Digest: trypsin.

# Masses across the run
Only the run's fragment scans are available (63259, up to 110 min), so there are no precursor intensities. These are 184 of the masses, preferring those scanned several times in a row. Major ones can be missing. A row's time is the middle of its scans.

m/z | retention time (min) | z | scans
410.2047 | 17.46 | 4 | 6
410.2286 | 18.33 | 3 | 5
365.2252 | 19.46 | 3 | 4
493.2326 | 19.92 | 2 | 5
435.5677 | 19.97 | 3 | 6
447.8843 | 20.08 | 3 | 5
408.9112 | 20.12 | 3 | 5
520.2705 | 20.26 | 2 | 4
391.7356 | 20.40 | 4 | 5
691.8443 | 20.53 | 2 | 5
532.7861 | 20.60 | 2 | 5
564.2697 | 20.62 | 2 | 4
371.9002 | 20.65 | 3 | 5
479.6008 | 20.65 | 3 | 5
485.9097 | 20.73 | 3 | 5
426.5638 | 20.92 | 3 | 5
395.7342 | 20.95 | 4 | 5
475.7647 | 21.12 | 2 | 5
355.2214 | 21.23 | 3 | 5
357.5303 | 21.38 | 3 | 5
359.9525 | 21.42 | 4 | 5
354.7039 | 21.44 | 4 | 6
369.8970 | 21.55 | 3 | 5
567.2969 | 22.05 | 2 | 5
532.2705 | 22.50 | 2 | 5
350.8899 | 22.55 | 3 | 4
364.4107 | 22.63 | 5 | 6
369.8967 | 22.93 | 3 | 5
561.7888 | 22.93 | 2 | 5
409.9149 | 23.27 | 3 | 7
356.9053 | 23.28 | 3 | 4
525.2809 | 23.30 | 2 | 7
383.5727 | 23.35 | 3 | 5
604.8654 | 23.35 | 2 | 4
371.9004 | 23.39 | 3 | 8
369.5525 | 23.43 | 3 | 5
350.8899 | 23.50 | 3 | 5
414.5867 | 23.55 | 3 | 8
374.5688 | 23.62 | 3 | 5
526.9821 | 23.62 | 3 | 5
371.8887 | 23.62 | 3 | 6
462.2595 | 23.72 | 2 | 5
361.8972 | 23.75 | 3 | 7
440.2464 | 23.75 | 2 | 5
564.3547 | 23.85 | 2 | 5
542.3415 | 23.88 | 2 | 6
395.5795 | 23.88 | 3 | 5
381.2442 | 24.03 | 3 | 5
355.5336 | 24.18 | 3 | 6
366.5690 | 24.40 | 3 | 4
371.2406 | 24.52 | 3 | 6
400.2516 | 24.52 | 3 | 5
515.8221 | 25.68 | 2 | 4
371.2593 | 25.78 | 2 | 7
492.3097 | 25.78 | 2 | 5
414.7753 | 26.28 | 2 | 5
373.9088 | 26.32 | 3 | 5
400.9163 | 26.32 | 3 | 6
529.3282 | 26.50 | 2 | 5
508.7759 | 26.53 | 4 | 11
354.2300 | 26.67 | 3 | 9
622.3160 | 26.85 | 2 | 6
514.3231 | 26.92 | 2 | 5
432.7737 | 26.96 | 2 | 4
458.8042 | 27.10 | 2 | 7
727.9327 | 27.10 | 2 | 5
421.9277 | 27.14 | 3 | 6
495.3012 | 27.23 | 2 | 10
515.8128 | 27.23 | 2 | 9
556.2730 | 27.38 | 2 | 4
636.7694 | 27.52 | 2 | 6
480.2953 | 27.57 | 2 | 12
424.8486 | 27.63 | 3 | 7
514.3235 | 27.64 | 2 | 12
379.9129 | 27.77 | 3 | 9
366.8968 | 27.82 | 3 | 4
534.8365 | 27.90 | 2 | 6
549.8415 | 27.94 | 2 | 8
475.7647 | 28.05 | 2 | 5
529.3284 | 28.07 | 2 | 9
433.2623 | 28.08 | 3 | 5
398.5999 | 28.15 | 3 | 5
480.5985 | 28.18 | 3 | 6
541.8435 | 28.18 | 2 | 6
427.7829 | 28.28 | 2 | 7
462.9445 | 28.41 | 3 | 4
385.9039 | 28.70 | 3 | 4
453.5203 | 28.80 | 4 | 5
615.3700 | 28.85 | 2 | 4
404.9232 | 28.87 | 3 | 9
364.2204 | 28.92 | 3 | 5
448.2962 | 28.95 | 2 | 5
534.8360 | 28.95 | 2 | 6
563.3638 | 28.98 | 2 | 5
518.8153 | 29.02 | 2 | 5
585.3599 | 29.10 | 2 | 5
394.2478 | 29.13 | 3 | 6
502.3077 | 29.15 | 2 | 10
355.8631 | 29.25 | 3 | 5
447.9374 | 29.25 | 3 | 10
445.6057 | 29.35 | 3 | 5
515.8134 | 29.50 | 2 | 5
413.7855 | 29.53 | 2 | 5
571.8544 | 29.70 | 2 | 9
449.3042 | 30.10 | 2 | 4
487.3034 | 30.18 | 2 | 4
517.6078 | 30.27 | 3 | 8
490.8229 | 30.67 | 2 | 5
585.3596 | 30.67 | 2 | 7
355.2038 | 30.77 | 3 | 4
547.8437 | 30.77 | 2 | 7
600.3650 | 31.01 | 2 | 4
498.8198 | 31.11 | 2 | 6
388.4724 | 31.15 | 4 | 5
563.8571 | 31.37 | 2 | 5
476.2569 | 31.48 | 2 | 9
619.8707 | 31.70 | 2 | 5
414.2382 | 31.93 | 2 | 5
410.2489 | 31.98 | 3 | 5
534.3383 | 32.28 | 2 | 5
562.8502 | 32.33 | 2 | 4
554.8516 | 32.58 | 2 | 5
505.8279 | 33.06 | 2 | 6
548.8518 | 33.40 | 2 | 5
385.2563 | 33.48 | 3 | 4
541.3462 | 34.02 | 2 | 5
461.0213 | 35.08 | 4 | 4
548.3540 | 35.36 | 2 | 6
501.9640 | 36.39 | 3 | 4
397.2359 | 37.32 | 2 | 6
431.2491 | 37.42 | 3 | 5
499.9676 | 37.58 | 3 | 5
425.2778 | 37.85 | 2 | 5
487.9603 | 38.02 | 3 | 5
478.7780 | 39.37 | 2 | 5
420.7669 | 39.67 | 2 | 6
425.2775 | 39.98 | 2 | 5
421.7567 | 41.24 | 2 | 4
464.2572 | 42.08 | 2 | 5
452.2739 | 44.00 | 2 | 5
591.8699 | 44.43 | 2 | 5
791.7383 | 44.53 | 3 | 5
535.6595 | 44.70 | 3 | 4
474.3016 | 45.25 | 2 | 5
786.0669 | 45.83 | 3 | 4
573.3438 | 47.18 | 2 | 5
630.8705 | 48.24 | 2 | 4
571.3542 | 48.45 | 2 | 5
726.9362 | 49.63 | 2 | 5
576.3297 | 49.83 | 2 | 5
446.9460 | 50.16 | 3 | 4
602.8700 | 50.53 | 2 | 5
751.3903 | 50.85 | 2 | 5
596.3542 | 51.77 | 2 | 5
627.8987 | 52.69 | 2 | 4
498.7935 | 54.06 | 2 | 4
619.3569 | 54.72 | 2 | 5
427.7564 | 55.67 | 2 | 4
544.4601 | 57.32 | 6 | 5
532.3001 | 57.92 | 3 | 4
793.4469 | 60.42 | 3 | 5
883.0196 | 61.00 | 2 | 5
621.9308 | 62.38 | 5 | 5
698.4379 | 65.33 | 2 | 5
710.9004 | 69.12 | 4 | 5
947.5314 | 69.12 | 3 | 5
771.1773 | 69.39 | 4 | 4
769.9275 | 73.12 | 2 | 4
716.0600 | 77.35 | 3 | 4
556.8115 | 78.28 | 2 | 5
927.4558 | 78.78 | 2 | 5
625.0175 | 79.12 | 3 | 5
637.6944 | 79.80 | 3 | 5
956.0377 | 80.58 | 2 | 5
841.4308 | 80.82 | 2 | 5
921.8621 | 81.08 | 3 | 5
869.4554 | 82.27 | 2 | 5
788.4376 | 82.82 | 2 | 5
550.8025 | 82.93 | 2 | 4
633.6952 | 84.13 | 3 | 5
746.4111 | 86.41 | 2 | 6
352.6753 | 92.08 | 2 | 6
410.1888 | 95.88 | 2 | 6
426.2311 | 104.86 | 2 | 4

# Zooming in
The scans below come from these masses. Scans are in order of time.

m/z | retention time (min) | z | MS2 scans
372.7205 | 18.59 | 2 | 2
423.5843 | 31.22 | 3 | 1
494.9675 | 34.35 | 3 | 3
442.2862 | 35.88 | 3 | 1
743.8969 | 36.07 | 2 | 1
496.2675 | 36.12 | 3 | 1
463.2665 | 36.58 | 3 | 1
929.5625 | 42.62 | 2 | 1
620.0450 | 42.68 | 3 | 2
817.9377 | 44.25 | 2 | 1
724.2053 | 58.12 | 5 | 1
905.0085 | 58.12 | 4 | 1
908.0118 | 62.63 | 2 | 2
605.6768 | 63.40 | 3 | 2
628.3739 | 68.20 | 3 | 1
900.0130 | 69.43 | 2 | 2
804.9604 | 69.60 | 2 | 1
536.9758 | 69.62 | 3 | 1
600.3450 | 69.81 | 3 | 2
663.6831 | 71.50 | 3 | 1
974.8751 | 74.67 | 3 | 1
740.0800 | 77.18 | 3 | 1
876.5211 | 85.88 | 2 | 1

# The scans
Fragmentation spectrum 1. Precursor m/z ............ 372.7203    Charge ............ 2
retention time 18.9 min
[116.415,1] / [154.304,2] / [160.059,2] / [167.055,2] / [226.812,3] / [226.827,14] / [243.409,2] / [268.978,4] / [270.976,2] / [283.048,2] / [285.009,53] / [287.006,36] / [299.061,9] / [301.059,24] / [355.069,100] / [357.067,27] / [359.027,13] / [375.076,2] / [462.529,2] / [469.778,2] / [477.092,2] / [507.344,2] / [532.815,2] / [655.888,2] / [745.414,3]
Peak annotations: none
ID: unknown

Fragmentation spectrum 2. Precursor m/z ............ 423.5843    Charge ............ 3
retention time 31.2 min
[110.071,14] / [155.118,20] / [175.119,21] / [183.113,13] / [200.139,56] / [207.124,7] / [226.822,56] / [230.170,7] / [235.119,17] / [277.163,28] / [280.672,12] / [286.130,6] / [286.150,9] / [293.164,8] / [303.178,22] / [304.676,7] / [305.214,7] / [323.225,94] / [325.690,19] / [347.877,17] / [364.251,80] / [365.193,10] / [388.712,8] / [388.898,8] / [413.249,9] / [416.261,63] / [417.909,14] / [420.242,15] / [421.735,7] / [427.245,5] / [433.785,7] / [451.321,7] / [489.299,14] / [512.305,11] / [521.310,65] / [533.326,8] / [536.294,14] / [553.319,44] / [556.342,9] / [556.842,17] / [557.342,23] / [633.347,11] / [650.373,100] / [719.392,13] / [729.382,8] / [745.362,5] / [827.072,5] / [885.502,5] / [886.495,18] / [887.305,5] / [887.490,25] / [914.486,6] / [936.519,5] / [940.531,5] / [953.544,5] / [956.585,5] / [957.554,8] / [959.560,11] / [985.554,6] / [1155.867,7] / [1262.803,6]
Peak annotations: {"175.12": "y1 +R", "303.18": "y2 +Q", "416.26": "y3 +L", "553.32": "y4 +H", "277.16": "y4 2+", "650.37": "y5 +P", "325.69": "y5 2+", "427.25": "b5 2+", "286.15": "y2-NH3", "536.29": "y4-NH3", "633.35": "y5-NH3", "719.39": "y6-H2O", "417.91": "p-NH3 3+", "110.07": "Imm-H", "305.21": "cleaved tag"}
ID: (tmtpro)-NISPHLQR (confident, 99%)

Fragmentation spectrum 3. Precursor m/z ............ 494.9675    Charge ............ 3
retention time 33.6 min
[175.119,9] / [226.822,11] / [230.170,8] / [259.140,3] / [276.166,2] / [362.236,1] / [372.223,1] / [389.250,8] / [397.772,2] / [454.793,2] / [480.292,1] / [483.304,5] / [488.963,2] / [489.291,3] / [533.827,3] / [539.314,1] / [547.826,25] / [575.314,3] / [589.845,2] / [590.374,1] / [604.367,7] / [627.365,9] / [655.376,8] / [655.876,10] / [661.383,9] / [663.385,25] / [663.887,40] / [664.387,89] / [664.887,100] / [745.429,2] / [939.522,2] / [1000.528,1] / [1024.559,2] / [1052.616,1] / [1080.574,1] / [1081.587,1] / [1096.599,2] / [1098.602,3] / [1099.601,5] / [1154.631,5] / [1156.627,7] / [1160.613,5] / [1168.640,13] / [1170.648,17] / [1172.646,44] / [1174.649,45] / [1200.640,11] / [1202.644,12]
Peak annotations: {"175.12": "y1 +R", "276.17": "y2 +T", "389.25": "y3 +L", "575.31": "y5 +GE", "362.24": "b1 +(tmtpro)-G", "397.77": "b2 2+ +K(tmtpro)", "454.79": "b3 2+ +N", "483.30": "b4 2+ +G", "547.83": "b5 2+ +E", "604.37": "b6 2+ +L", "259.14": "y2-NH3", "372.22": "y3-NH3", "539.31": "b5-NH3 2+", "488.96": "p-H2O 3+", "489.29": "p-NH3 3+"}
ID: (tmtpro)-GK(tmtpro)NGELTR (fairly confident, 90%)

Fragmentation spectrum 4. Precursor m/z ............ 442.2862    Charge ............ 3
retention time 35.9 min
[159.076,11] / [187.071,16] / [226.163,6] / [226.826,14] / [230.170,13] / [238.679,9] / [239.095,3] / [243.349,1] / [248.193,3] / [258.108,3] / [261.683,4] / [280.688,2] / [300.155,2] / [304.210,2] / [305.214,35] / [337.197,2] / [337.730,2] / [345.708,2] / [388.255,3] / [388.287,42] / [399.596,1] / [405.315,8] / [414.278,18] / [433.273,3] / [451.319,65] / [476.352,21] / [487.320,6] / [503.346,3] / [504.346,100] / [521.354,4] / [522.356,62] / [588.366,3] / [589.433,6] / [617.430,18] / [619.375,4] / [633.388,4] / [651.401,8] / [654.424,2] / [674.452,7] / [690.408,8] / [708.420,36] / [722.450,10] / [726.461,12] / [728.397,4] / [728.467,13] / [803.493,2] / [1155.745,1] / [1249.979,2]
Peak annotations: {"451.32": "y1 +K(tmtpro)", "226.16": "y1 2+", "522.36": "y2 +A", "261.68": "y2 2+", "651.40": "y3 +E", "708.42": "y4 +G", "504.35": "b2 +K(tmtpro)A", "617.43": "b3 +I", "674.45": "b4 +G", "337.73": "b4 2+", "803.49": "b5 +E", "633.39": "y3-H2O", "690.41": "y4-H2O", "345.71": "y4-H2O 2+", "487.32": "b2-NH3", "405.32": "a1", "476.35": "a2", "589.43": "a3", "159.08": "int. GE-CO", "187.07": "int. GE", "258.11": "int. GEA", "300.16": "int. IGE", "305.21": "cleaved tag"}
ID: K(tmtpro)AIGEAK(tmtpro) (leaning, 70%) or (tmtpro)-KAIGEAK(tmtpro) (doubtful, 5%)
The site of the modification is ambiguous.

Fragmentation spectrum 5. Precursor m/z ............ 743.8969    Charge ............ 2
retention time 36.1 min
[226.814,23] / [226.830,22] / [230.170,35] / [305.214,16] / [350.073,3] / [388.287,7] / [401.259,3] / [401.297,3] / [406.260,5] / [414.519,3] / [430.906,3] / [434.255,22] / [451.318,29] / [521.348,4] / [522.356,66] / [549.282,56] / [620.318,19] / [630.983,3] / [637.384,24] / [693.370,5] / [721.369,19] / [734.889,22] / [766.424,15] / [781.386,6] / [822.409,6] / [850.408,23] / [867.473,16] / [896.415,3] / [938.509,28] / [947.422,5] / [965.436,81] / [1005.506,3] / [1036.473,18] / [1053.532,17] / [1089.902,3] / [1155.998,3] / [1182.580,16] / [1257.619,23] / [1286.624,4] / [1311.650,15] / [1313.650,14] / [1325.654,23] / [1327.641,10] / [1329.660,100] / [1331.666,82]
Peak annotations: {"451.32": "y1 +K(tmtpro)", "522.36": "y2 +A", "637.38": "y3 +D", "766.42": "y4 +E", "867.47": "y5 +T", "938.51": "y6 +A", "1053.53": "y7 +D", "434.26": "b1 +(tmtpro)-E", "549.28": "b2 +D", "620.32": "b3 +A", "721.37": "b4 +T", "850.41": "b5 +E", "965.44": "b6 +D", "1036.47": "b7 +A", "947.42": "b6-H2O", "406.26": "a1", "693.37": "a4", "822.41": "a5", "734.89": "p-H2O 2+", "305.21": "cleaved tag"}
ID: (tmtpro)-EDATEDAK(tmtpro) (confident, 99%)

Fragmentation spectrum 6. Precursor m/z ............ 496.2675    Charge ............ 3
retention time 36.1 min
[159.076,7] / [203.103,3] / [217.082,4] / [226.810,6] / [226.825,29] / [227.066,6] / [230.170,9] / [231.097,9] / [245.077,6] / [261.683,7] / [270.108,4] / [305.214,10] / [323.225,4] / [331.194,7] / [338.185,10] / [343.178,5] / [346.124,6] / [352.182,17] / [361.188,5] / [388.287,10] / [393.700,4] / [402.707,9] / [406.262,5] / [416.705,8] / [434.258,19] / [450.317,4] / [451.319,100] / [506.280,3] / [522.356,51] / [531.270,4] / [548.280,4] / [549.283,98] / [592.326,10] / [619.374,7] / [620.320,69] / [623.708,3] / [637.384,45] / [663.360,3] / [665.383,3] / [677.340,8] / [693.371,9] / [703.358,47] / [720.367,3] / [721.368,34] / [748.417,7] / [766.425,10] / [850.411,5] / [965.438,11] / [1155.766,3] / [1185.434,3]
Same neutral mass as scan 5, at another charge and at about the same time. Shared peaks include scan 5's b3, b4, b5, b6, y1, y2, y3 and y4.
Peak annotations: {"451.32": "y1 +K(tmtpro)", "522.36": "y2 +A", "261.68": "y2 2+", "637.38": "y3 +D", "766.43": "y4 +E", "434.26": "b1 +(tmtpro)-E", "549.28": "b2 +D", "620.32": "b3 +A", "721.37": "b4 +T", "850.41": "b5 +E", "965.44": "b6 +D", "619.37": "y3-H2O", "748.42": "y4-H2O", "531.27": "b2-H2O", "703.36": "b4-H2O", "406.26": "a1", "592.33": "a3", "693.37": "a4", "203.10": "int. TE-CO", "217.08": "int. ED-CO", "227.07": "int. ED-H2O", "231.10": "int. TE", "245.08": "int. ED", "346.12": "int. TED", "305.21": "cleaved tag"}
ID: (tmtpro)-EDATEDAK(tmtpro) (confident, 99%)

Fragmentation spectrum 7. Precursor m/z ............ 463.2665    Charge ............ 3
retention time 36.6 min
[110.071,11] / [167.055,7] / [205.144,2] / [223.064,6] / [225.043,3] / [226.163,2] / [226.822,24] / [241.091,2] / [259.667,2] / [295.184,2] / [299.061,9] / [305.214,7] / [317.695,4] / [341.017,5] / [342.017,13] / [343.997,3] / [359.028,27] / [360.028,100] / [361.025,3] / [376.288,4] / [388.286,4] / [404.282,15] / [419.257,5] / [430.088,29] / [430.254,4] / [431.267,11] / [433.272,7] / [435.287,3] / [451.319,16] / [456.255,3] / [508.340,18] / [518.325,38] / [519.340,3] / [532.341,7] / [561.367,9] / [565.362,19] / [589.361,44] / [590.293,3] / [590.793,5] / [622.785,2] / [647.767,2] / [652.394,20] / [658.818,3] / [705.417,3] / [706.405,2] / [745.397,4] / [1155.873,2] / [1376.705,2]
Peak annotations: {"451.32": "y1 +K(tmtpro)", "226.16": "y1 2+", "508.34": "y2 +G", "565.36": "y3 +G", "652.39": "y4 +S", "404.28": "b1 +(tmtpro)-V", "518.33": "b2 +N", "589.36": "b3 +A", "317.70": "y4-H2O 2+", "376.29": "a1", "561.37": "a3", "305.21": "cleaved tag"}
ID: (tmtpro)-VNAM(ox)SGGK(tmtpro) (confident, 99%)

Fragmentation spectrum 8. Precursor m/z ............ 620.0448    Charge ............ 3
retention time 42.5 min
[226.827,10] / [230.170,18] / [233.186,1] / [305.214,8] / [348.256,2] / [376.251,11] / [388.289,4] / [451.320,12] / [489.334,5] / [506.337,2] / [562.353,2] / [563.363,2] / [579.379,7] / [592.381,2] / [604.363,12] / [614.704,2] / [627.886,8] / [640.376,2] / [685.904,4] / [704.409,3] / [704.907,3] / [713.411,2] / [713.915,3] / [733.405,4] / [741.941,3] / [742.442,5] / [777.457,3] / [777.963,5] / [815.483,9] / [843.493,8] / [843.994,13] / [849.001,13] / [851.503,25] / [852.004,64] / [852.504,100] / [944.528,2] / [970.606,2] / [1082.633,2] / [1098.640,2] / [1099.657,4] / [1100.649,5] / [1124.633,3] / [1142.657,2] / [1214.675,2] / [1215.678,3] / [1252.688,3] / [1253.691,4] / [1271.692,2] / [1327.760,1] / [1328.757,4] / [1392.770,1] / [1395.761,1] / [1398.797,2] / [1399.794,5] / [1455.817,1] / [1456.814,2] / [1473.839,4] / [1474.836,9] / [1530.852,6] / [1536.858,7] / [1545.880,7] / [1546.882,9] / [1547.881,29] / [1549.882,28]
Peak annotations: {"451.32": "y1 +K(tmtpro)", "579.38": "y2 +Q", "506.34": "y3 2+ +K(tmtpro)", "563.36": "y4 2+ +N", "627.89": "y5 2+ +E", "741.94": "y7 2+ +ID", "376.25": "b1 +(tmtpro)-A", "489.33": "b2 +I", "604.36": "b3 +D", "733.41": "b4 +E", "640.38": "b6 2+ +NK(tmtpro)", "704.41": "b7 2+ +Q", "562.35": "y2-NH3", "348.26": "a1", "305.21": "cleaved tag", "704.91": "b7 2+ iso1", "742.44": "y7 2+ iso1"}
ID: (tmtpro)-AIDENK(tmtpro)QK(tmtpro) (fairly confident, 90%)

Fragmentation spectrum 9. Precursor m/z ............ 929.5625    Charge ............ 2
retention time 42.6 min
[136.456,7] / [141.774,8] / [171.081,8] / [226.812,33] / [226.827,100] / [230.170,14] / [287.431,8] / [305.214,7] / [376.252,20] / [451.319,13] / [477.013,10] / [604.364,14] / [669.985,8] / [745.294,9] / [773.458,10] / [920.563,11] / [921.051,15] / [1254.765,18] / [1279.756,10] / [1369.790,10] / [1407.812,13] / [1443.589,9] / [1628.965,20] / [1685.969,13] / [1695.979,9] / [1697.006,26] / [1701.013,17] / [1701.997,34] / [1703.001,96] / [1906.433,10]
Same neutral mass as scan 8, in a different charge state and at about the same time. Recurring here: scan 8's b1, b3 and y1.
Peak annotations: {"451.32": "y1 +K(tmtpro)", "1254.77": "y5", "1369.79": "y6 +D", "376.25": "b1 +(tmtpro)-A", "604.36": "b3 +ID", "1279.76": "b6 +ENK(tmtpro)", "1407.81": "b7 +Q", "920.56": "p-H2O 2+", "921.05": "p-NH3 2+", "305.21": "cleaved tag"}
ID: (tmtpro)-AIDENK(tmtpro)QK(tmtpro) (confident, 99%)

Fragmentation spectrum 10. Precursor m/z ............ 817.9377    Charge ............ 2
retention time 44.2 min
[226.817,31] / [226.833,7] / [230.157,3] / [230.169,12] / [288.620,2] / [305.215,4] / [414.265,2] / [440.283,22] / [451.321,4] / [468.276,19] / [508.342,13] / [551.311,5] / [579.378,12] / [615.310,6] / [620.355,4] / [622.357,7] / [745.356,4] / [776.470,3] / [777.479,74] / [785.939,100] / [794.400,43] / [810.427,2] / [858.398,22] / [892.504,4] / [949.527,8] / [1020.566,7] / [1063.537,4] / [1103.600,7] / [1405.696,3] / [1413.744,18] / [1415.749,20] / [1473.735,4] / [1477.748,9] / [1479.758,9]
Peak annotations: {"451.32": "y1 +K(tmtpro)", "508.34": "y2 +G", "579.38": "y3 +A", "777.48": "y5 +PT", "892.50": "y6 +D", "949.53": "y7 +G", "1020.57": "y8 +A", "468.28": "b1 +(tmtpro)-Y", "615.31": "b2 +M(ox)", "858.40": "b5 +AGD", "1103.60": "y9-CH4SO", "551.31": "b2-CH4SO", "794.40": "b5-CH4SO", "1063.54": "b8-CH4SO", "440.28": "a1", "785.94": "p-CH4SO 2+", "305.22": "cleaved tag"}
ID: (tmtpro)-YM(ox)AGDPTAGK(tmtpro) (confident, 99%)

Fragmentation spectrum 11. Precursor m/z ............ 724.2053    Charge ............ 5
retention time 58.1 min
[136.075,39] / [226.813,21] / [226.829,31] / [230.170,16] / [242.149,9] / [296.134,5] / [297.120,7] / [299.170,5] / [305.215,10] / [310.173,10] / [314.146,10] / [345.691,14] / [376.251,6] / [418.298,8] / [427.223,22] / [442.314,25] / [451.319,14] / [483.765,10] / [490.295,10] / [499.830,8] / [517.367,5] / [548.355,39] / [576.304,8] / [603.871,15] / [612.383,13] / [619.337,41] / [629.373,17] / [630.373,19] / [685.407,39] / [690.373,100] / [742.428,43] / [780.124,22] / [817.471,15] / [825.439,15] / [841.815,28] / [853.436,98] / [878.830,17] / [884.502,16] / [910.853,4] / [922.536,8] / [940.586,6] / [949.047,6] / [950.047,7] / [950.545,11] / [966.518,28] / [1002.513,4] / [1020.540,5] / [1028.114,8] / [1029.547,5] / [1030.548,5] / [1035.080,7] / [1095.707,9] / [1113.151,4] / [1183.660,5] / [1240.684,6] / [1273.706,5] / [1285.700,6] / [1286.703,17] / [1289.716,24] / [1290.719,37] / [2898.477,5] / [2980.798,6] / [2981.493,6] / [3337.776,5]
Peak annotations: {"451.32": "y1 +K(tmtpro)", "442.31": "y2 2+ +K(tmtpro)", "499.83": "y3 2+ +N(deam)", "1095.71": "y4 +P", "548.36": "y4 2+", "612.38": "y5 2+ +Q", "685.41": "y10 3+", "742.43": "y12 3+ +GN", "780.12": "y13 3+ +L", "841.82": "y15 3+ +GQ", "884.50": "y16 3+ +Q", "376.25": "b1 +(tmtpro)-A", "490.30": "b2 +N", "619.34": "b3 +E", "690.37": "b4 +A", "853.44": "b5 +Y", "966.52": "b6 +L", "603.87": "y5-NH3 2+", "825.44": "a5", "242.15": "int. LQ", "299.17": "int. LQG", "314.15": "int. QGQ", "136.08": "Imm-Y", "305.22": "cleaved tag"}
ID: (tmtpro)-ANEAYLQGQLGNPK(tmtpro)GEDQPN(deam)K(tmtpro)K(tmtpro) (confident, 98%)

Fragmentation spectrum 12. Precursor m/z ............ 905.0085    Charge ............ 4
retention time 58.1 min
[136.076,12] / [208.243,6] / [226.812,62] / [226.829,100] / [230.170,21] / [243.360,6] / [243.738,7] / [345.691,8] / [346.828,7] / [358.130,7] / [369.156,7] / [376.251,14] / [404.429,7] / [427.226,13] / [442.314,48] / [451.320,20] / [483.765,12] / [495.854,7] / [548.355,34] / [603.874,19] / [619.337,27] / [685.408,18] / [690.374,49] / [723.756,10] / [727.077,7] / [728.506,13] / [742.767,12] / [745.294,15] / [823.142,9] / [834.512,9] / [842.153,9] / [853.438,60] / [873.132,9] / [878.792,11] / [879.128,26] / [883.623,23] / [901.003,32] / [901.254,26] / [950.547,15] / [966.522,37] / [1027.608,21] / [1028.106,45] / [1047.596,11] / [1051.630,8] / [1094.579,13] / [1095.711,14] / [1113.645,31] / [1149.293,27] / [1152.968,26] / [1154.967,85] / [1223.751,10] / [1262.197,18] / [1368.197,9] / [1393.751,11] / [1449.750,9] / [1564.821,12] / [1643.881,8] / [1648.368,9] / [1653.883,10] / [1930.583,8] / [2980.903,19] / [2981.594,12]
The same neutral mass as scan 11, in a different charge state and at about the same time. The peaks in common include scan 11's b4, b5, b6, y1, y2 2+, y4, y4 2+ and y10 3+.
Peak annotations: {"451.32": "y1 +K(tmtpro)", "883.62": "y2 +K(tmtpro)", "442.31": "y2 2+", "1095.71": "y4 +PN(deam)", "548.36": "y4 2+", "1223.75": "y5 +Q", "1027.61": "y10 2+", "685.41": "y10 3+", "376.25": "b1 +(tmtpro)-A", "619.34": "b3 +NE", "690.37": "b4 +A", "853.44": "b5 +Y", "966.52": "b6 +L", "1094.58": "b7 +Q", "603.87": "y5-NH3 2+", "136.08": "Imm-Y", "1028.11": "y10 2+ iso1"}
ID: (tmtpro)-ANEAYLQGQLGNPK(tmtpro)GEDQPN(deam)K(tmtpro)K(tmtpro) (confident, 99%)

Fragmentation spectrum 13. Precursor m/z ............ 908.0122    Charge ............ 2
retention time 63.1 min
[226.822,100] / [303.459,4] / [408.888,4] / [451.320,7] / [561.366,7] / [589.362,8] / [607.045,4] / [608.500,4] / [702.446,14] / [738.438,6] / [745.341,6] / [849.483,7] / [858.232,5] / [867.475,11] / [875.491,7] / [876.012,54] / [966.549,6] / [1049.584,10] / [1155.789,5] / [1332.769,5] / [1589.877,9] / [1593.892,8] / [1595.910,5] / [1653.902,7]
Peak annotations: {"451.32": "y1 +K(tmtpro)", "738.44": "y4 +GET", "867.48": "y5 +E", "966.55": "y6 +V", "589.36": "b3 +(tmtpro)-NGL", "702.45": "b4 +L", "849.48": "b5 +M(ox)", "1049.58": "y7-CH4SO", "1332.77": "y10-CH4SO", "561.37": "a3", "876.01": "p-CH4SO 2+"}
ID: (tmtpro)-NGLLM(ox)VEGETK(tmtpro) (confident, 99%)

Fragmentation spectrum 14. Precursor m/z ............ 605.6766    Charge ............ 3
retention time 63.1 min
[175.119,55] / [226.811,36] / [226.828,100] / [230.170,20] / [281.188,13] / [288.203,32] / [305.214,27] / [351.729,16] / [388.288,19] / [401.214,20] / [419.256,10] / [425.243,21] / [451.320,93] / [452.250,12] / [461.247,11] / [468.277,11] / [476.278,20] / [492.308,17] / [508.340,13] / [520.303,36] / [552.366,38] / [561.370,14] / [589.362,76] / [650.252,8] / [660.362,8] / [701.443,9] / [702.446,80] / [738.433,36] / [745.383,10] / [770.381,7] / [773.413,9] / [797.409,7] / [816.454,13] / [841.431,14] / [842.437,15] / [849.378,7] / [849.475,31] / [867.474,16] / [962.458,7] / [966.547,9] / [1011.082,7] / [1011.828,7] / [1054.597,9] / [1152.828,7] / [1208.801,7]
The same neutral mass as scan 13, in a different charge state and at about the same time. Recurring here: scan 13's b3, b4, b5, y1, y4, y5 and y6.
Peak annotations: {"451.32": "y1 +K(tmtpro)", "552.37": "y2 +T", "738.43": "y4 +GE", "867.47": "y5 +E", "966.55": "y6 +V", "419.26": "b1 +(tmtpro)-N", "476.28": "b2 +G", "589.36": "b3 +L", "702.45": "b4 +L", "849.48": "b5 +M(ox)", "561.37": "a3", "305.21": "cleaved tag"}
ID: (tmtpro)-NGLLM(ox)VEGETK(tmtpro) (confident, 99%)

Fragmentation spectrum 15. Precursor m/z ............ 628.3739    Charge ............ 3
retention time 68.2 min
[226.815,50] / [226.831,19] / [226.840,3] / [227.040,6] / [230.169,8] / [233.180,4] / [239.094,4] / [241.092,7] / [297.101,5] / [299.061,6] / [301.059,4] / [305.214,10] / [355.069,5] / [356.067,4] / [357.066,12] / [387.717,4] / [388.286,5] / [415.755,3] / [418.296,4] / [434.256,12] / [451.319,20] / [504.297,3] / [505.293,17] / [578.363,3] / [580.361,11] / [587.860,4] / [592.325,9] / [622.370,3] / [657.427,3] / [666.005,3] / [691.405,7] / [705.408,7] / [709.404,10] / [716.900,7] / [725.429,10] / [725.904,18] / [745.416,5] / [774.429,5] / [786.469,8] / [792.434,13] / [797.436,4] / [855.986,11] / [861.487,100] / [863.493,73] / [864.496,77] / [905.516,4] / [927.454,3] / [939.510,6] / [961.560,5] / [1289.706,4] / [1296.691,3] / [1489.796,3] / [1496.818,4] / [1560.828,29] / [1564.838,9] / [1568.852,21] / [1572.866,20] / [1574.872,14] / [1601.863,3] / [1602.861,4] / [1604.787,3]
Peak annotations: {"451.32": "y1 +K(tmtpro)", "580.36": "y2 +E", "709.40": "y3 +E", "725.43": "y10 2+", "434.26": "b1 +(tmtpro)-E", "592.33": "b3 +SA", "705.41": "b4 +L", "792.43": "b5 +S", "905.52": "b6 +I", "587.86": "b8 2+ +LR", "716.90": "b10 2+ +EE", "961.56": "y5-NH3", "774.43": "b5-H2O", "622.37": "p-H2O 3+", "305.21": "cleaved tag"}
ID: (tmtpro)-ESALSILREEK(tmtpro) (confident, 98%)

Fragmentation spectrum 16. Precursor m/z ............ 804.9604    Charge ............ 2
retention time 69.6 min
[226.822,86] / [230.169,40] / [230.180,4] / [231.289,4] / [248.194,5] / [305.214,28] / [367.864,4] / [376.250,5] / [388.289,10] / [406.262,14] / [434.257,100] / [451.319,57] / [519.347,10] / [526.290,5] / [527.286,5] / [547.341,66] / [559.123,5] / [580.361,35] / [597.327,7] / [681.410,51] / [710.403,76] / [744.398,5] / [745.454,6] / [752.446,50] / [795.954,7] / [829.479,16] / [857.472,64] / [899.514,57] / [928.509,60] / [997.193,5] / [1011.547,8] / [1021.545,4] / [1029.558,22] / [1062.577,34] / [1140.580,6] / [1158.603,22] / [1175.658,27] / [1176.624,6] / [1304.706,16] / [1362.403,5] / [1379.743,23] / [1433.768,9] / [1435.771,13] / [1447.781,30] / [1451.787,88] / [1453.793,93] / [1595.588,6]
Peak annotations: {"451.32": "y1 +K(tmtpro)", "580.36": "y2 +E", "681.41": "y3 +T", "752.45": "y4 +A", "899.51": "y5 +F", "1062.58": "y6 +Y", "1175.66": "y7 +L", "434.26": "b1 +(tmtpro)-E", "547.34": "b2 +L", "710.40": "b3 +Y", "857.47": "b4 +F", "928.51": "b5 +A", "1029.56": "b6 +T", "1158.60": "b7 +E", "1011.55": "b6-H2O", "1140.58": "b7-H2O", "406.26": "a1", "519.35": "a2", "829.48": "a4", "795.95": "p-H2O 2+", "305.21": "cleaved tag"}
ID: (tmtpro)-ELYFATEK(tmtpro) (confident, 99%)

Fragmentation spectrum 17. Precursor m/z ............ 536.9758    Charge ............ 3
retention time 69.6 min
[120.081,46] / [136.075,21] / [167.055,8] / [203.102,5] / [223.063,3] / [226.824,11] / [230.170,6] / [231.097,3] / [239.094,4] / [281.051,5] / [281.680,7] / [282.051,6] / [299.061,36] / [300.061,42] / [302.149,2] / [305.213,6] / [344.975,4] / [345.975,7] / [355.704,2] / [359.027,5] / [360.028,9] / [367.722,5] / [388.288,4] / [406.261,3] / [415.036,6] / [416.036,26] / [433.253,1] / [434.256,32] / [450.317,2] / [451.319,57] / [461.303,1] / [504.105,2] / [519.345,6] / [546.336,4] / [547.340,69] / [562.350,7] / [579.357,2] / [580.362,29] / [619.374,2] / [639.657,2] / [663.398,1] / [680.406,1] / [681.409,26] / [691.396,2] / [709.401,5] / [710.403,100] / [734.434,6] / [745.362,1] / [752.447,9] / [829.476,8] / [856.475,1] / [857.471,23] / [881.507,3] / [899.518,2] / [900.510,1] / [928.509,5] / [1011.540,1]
The same neutral mass as scan 16, at another charge and at about the same time. Shared peaks include scan 16's b3, b4, b5, y1, y2, y3, y4 and y5.
Peak annotations: {"451.32": "y1 +K(tmtpro)", "580.36": "y2 +E", "681.41": "y3 +T", "752.45": "y4 +A", "899.52": "y5 +F", "434.26": "b1 +(tmtpro)-E", "547.34": "b2 +L", "710.40": "b3 +Y", "857.47": "b4 +F", "928.51": "b5 +A", "562.35": "y2-H2O", "281.68": "y2-H2O 2+", "663.40": "y3-H2O", "734.43": "y4-H2O", "367.72": "y4-H2O 2+", "881.51": "y5-H2O", "1011.54": "b6-H2O", "406.26": "a1", "519.35": "a2", "829.48": "a4", "900.51": "a5", "203.10": "int. TE-CO", "231.10": "int. TE", "120.08": "Imm-F", "136.08": "Imm-Y", "305.21": "cleaved tag"}
ID: (tmtpro)-ELYFATEK(tmtpro) (confident, 99%)

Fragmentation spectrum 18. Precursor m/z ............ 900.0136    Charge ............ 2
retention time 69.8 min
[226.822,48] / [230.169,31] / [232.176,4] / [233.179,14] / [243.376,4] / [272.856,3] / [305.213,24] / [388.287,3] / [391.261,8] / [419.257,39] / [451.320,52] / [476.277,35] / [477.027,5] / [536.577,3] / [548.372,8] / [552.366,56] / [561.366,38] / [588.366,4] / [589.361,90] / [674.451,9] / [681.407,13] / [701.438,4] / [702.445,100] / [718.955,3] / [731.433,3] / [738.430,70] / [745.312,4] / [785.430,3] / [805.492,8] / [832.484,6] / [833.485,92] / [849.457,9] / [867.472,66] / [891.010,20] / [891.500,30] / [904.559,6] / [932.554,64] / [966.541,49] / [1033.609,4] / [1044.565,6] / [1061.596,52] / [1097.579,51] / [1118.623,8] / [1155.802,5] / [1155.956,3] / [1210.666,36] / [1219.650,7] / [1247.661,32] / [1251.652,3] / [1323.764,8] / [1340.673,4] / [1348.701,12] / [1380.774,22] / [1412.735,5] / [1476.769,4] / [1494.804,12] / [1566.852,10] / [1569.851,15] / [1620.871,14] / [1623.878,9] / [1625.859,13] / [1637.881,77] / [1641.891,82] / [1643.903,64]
Against scan 14, the neutral mass is about 16.00 Da lighter. Shared peaks include scan 14's b2, b3, b4, y1, y2, y4, y5 and y6. Shifted by that mass: scan 14's b5 to 833.49.
Peak annotations: {"451.32": "y1 +K(tmtpro)", "552.37": "y2 +T", "681.41": "y3 +E", "738.43": "y4 +G", "867.47": "y5 +E", "966.54": "y6 +V", "1097.58": "y7 +M", "1210.67": "y8 +L", "1380.77": "y10 +GL", "419.26": "b1 +(tmtpro)-N", "476.28": "b2 +G", "589.36": "b3 +L", "702.45": "b4 +L", "833.49": "b5 +M", "932.55": "b6 +V", "1061.60": "b7 +E", "1118.62": "b8 +G", "1247.66": "b9 +E", "1348.70": "b10 +T", "849.46": "y5-H2O", "1044.57": "b7-NH3", "391.26": "a1", "561.37": "a3", "674.45": "a4", "805.49": "a5", "904.56": "a6", "891.01": "p-H2O 2+", "891.50": "p-NH3 2+", "305.21": "cleaved tag"}
ID: (tmtpro)-NGLLMVEGETK(tmtpro) (confident, 99%)

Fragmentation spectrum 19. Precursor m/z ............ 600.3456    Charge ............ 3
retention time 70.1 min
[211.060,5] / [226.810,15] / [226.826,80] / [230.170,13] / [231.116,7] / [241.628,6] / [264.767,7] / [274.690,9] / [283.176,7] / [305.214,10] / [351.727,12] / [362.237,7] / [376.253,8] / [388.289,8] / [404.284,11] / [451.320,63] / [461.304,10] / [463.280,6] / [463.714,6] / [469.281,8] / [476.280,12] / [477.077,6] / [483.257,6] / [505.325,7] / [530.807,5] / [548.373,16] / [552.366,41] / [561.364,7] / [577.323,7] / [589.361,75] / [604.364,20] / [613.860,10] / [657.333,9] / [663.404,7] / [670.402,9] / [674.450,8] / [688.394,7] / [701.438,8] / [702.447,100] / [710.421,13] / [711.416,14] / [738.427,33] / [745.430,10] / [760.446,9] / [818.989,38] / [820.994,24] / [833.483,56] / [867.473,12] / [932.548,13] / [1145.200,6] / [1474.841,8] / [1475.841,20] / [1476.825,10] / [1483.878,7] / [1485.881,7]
Same neutral mass as scan 18, at another charge and at about the same time. Recurring here: scan 18's b3, b4, b5, b6, y1, y2, y4 and y5.
Peak annotations: {"451.32": "y1 +K(tmtpro)", "552.37": "y2 +T", "738.43": "y4 +GE", "867.47": "y5 +E", "476.28": "b2 +(tmtpro)-NG", "589.36": "b3 +L", "702.45": "b4 +L", "833.48": "b5 +M", "932.55": "b6 +V", "663.40": "y3-H2O", "561.36": "a3", "674.45": "a4", "231.12": "int. MV", "305.21": "cleaved tag"}
ID: (tmtpro)-NGLLMVEGETK(tmtpro) (confident, 99%)

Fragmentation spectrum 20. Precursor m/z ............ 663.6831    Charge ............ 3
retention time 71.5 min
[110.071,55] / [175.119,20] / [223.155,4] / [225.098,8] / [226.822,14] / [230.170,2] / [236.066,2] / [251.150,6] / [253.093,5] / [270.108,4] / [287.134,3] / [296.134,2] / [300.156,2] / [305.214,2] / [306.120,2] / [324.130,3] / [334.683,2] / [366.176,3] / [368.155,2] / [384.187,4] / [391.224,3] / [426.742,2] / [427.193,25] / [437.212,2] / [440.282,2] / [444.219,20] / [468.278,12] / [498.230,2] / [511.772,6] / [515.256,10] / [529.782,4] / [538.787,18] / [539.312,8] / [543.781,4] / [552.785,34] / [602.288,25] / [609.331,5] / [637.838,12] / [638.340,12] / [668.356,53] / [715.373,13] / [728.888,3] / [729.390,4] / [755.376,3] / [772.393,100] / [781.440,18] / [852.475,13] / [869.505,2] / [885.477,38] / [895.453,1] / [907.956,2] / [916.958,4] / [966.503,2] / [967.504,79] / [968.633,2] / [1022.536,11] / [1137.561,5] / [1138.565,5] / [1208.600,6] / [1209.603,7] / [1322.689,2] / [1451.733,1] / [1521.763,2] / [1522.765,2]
Peak annotations: {"175.12": "y1 +R", "444.22": "y4 +PGD", "515.26": "y5 +A", "602.29": "y6 +S", "715.37": "y7 +L", "772.39": "y8 +G", "885.48": "y9 +L", "1022.54": "y10 +H", "511.77": "y10 2+", "1137.56": "y11 +D", "1208.60": "y12 +A", "1521.76": "y15 +AEI", "468.28": "b1 +(tmtpro)-Y", "539.31": "b2 +A", "668.36": "b3 +E", "781.44": "b4 +I", "852.48": "b5 +A", "967.50": "b6 +D", "552.79": "b7 2+ +H", "609.33": "b8 2+ +L", "637.84": "b9 2+ +G", "907.96": "b15 2+", "427.19": "y4-NH3", "498.23": "y5-NH3", "543.78": "b7-H2O 2+", "728.89": "b11-H2O 2+", "440.28": "a1", "223.16": "int. HL-CO", "225.10": "int. DH-CO", "251.15": "int. HL", "253.09": "int. DH", "270.11": "int. PGD", "300.16": "int. IAD", "324.13": "int. ADH", "366.18": "int. DHL", "437.21": "int. IADH", "110.07": "Imm-H", "305.21": "cleaved tag", "638.34": "b9 2+ iso1", "729.39": "b11-H2O 2+ iso1", "1138.57": "y11 iso1", "1209.60": "y12 iso1", "1522.77": "y15 iso1"}
ID: (tmtpro)-YAEIADHLGLSAPGDR (confident, 99%)

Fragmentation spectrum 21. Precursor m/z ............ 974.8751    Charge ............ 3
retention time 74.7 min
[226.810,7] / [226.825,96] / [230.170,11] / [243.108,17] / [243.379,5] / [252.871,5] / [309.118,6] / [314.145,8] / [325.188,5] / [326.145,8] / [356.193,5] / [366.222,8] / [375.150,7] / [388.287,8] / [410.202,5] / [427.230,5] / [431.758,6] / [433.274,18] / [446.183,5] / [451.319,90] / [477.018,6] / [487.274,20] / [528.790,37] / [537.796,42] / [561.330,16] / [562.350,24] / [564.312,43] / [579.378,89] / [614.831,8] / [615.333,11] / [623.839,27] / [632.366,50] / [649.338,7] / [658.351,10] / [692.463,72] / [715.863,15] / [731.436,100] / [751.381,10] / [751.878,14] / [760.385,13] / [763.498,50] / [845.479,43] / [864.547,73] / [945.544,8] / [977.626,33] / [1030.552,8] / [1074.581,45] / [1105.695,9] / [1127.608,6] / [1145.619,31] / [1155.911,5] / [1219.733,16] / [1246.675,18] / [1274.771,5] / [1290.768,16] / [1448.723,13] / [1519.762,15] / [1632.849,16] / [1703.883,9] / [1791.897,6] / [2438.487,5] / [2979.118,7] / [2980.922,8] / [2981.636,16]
Peak annotations: {"451.32": "y1 +K(tmtpro)", "579.38": "y2 +Q", "692.46": "y3 +L", "763.50": "y4 +A", "864.55": "y5 +T", "977.63": "y6 +L", "1105.70": "y7 +Q", "1219.73": "y8 +N", "1290.77": "y9 +A", "433.27": "b1 +(tmtpro)-Q", "561.33": "b2 +Q", "632.37": "b3 +A", "731.44": "b4 +V", "845.48": "b5 +N", "1074.58": "b7 +QT", "1145.62": "b8 +A", "1246.68": "b9 +T", "1448.72": "b11 +SD", "1519.76": "b12 +A", "1632.85": "b13 +L", "1703.88": "b14 +A", "562.35": "y2-NH3", "615.33": "b3-NH3", "1127.61": "b8-H2O", "243.11": "int. NQ", "314.15": "int. ANQ", "356.19": "int. NQL", "375.15": "int. ATSD", "427.23": "int. LANQ"}
ID: (tmtpro)-QQAVNQTATSDALANQLTALQK(tmtpro) (confident, 99%)

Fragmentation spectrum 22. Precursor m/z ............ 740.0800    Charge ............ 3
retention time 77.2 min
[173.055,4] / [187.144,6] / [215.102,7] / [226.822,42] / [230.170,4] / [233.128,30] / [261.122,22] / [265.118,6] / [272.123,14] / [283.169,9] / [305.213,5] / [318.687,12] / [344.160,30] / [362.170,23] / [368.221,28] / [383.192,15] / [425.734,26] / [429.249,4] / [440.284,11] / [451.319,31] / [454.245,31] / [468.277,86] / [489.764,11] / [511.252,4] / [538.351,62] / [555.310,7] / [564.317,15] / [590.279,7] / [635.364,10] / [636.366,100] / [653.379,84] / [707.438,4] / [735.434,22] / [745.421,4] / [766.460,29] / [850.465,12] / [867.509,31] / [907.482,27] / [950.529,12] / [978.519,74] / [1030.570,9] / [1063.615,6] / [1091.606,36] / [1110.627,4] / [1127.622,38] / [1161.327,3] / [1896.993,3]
Peak annotations: {"451.32": "y1 +K(tmtpro)", "538.35": "y2 +S", "653.38": "y3 +D", "766.46": "y4 +I", "867.51": "y5 +T", "1030.57": "y6 +Y", "1127.62": "y7 +P", "564.32": "y7 2+", "468.28": "b1 +(tmtpro)-Y", "636.37": "b3 +PA", "735.43": "b4 +V", "850.47": "b5 +D", "907.48": "b6 +G", "978.52": "b7 +A", "1091.61": "b8 +L", "635.36": "y3-H2O", "555.31": "y7-H2O 2+", "440.28": "a1", "707.44": "a4", "950.53": "a7", "1063.62": "a8", "173.06": "int. DG", "215.10": "int. VD", "233.13": "int. PY-CO", "261.12": "int. PY", "265.12": "int. YT", "272.12": "int. VDG", "344.16": "int. PYT-H2O", "362.17": "int. PYT", "383.19": "int. PAVD", "511.25": "int. PAVDGA", "590.28": "int. PYTID", "305.21": "cleaved tag"}
ID: (tmtpro)-YPAVDGALPYTIDSK(tmtpro) (confident, 99%)

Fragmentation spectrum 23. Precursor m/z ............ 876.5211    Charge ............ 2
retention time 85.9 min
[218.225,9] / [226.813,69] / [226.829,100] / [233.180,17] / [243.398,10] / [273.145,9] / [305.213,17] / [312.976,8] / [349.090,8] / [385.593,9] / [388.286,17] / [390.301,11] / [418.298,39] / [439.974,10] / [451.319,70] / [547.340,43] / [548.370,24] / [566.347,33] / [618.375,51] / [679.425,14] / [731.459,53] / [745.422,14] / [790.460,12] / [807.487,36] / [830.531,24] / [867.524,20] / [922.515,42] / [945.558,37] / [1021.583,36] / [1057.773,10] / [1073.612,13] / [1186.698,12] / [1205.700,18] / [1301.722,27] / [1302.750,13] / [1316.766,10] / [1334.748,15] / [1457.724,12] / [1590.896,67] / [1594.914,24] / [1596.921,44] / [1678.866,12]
Peak annotations: {"451.32": "y1 +K(tmtpro)", "566.35": "y2 +D", "679.43": "y3 +L", "807.49": "y4 +Q", "922.52": "y5 +D", "1021.58": "y6 +V", "1205.70": "y8 +AI", "1334.75": "y9 +E", "418.30": "b1 +(tmtpro)-L", "547.34": "b2 +E", "618.38": "b3 +A", "731.46": "b4 +I", "830.53": "b5 +V", "945.56": "b6 +D", "1073.61": "b7 +Q", "1186.70": "b8 +L", "1301.72": "b9 +D", "790.46": "y4-NH3", "390.30": "a1", "867.52": "p-H2O 2+", "305.21": "cleaved tag"}
ID: (tmtpro)-LEAIVDQLDK(tmtpro) (confident, 99%)

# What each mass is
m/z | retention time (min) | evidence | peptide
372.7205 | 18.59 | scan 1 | unknown
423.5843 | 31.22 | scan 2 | (tmtpro)-NISPHLQR
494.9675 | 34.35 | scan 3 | (tmtpro)-GK(tmtpro)NGELTR
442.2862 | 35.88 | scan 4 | K(tmtpro)AIGEAK(tmtpro) (uncertain)
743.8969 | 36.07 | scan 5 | (tmtpro)-EDATEDAK(tmtpro)
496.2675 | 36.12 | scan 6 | (tmtpro)-EDATEDAK(tmtpro)
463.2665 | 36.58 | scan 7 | (tmtpro)-VNAM(ox)SGGK(tmtpro)
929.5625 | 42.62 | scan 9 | (tmtpro)-AIDENK(tmtpro)QK(tmtpro)
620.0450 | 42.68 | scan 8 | (tmtpro)-AIDENK(tmtpro)QK(tmtpro)
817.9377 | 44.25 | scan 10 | (tmtpro)-YM(ox)AGDPTAGK(tmtpro)
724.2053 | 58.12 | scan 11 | (tmtpro)-ANEAYLQGQLGNPK(tmtpro)GEDQPN(deam)K(tmtpro)K(tmtpro)
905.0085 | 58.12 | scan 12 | (tmtpro)-ANEAYLQGQLGNPK(tmtpro)GEDQPN(deam)K(tmtpro)K(tmtpro)
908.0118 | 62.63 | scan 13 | (tmtpro)-NGLLM(ox)VEGETK(tmtpro)
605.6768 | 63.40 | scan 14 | (tmtpro)-NGLLM(ox)VEGETK(tmtpro)
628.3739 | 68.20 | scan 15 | (tmtpro)-ESALSILREEK(tmtpro)
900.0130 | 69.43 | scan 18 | (tmtpro)-NGLLMVEGETK(tmtpro)
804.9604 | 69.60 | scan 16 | (tmtpro)-ELYFATEK(tmtpro)
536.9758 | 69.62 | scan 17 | (tmtpro)-ELYFATEK(tmtpro)
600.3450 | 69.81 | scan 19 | (tmtpro)-NGLLMVEGETK(tmtpro)
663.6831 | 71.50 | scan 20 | (tmtpro)-YAEIADHLGLSAPGDR
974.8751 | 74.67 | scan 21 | (tmtpro)-QQAVNQTATSDALANQLTALQK(tmtpro)
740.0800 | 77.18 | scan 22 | (tmtpro)-YPAVDGALPYTIDSK(tmtpro)
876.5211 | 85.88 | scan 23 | (tmtpro)-LEAIVDQLDK(tmtpro)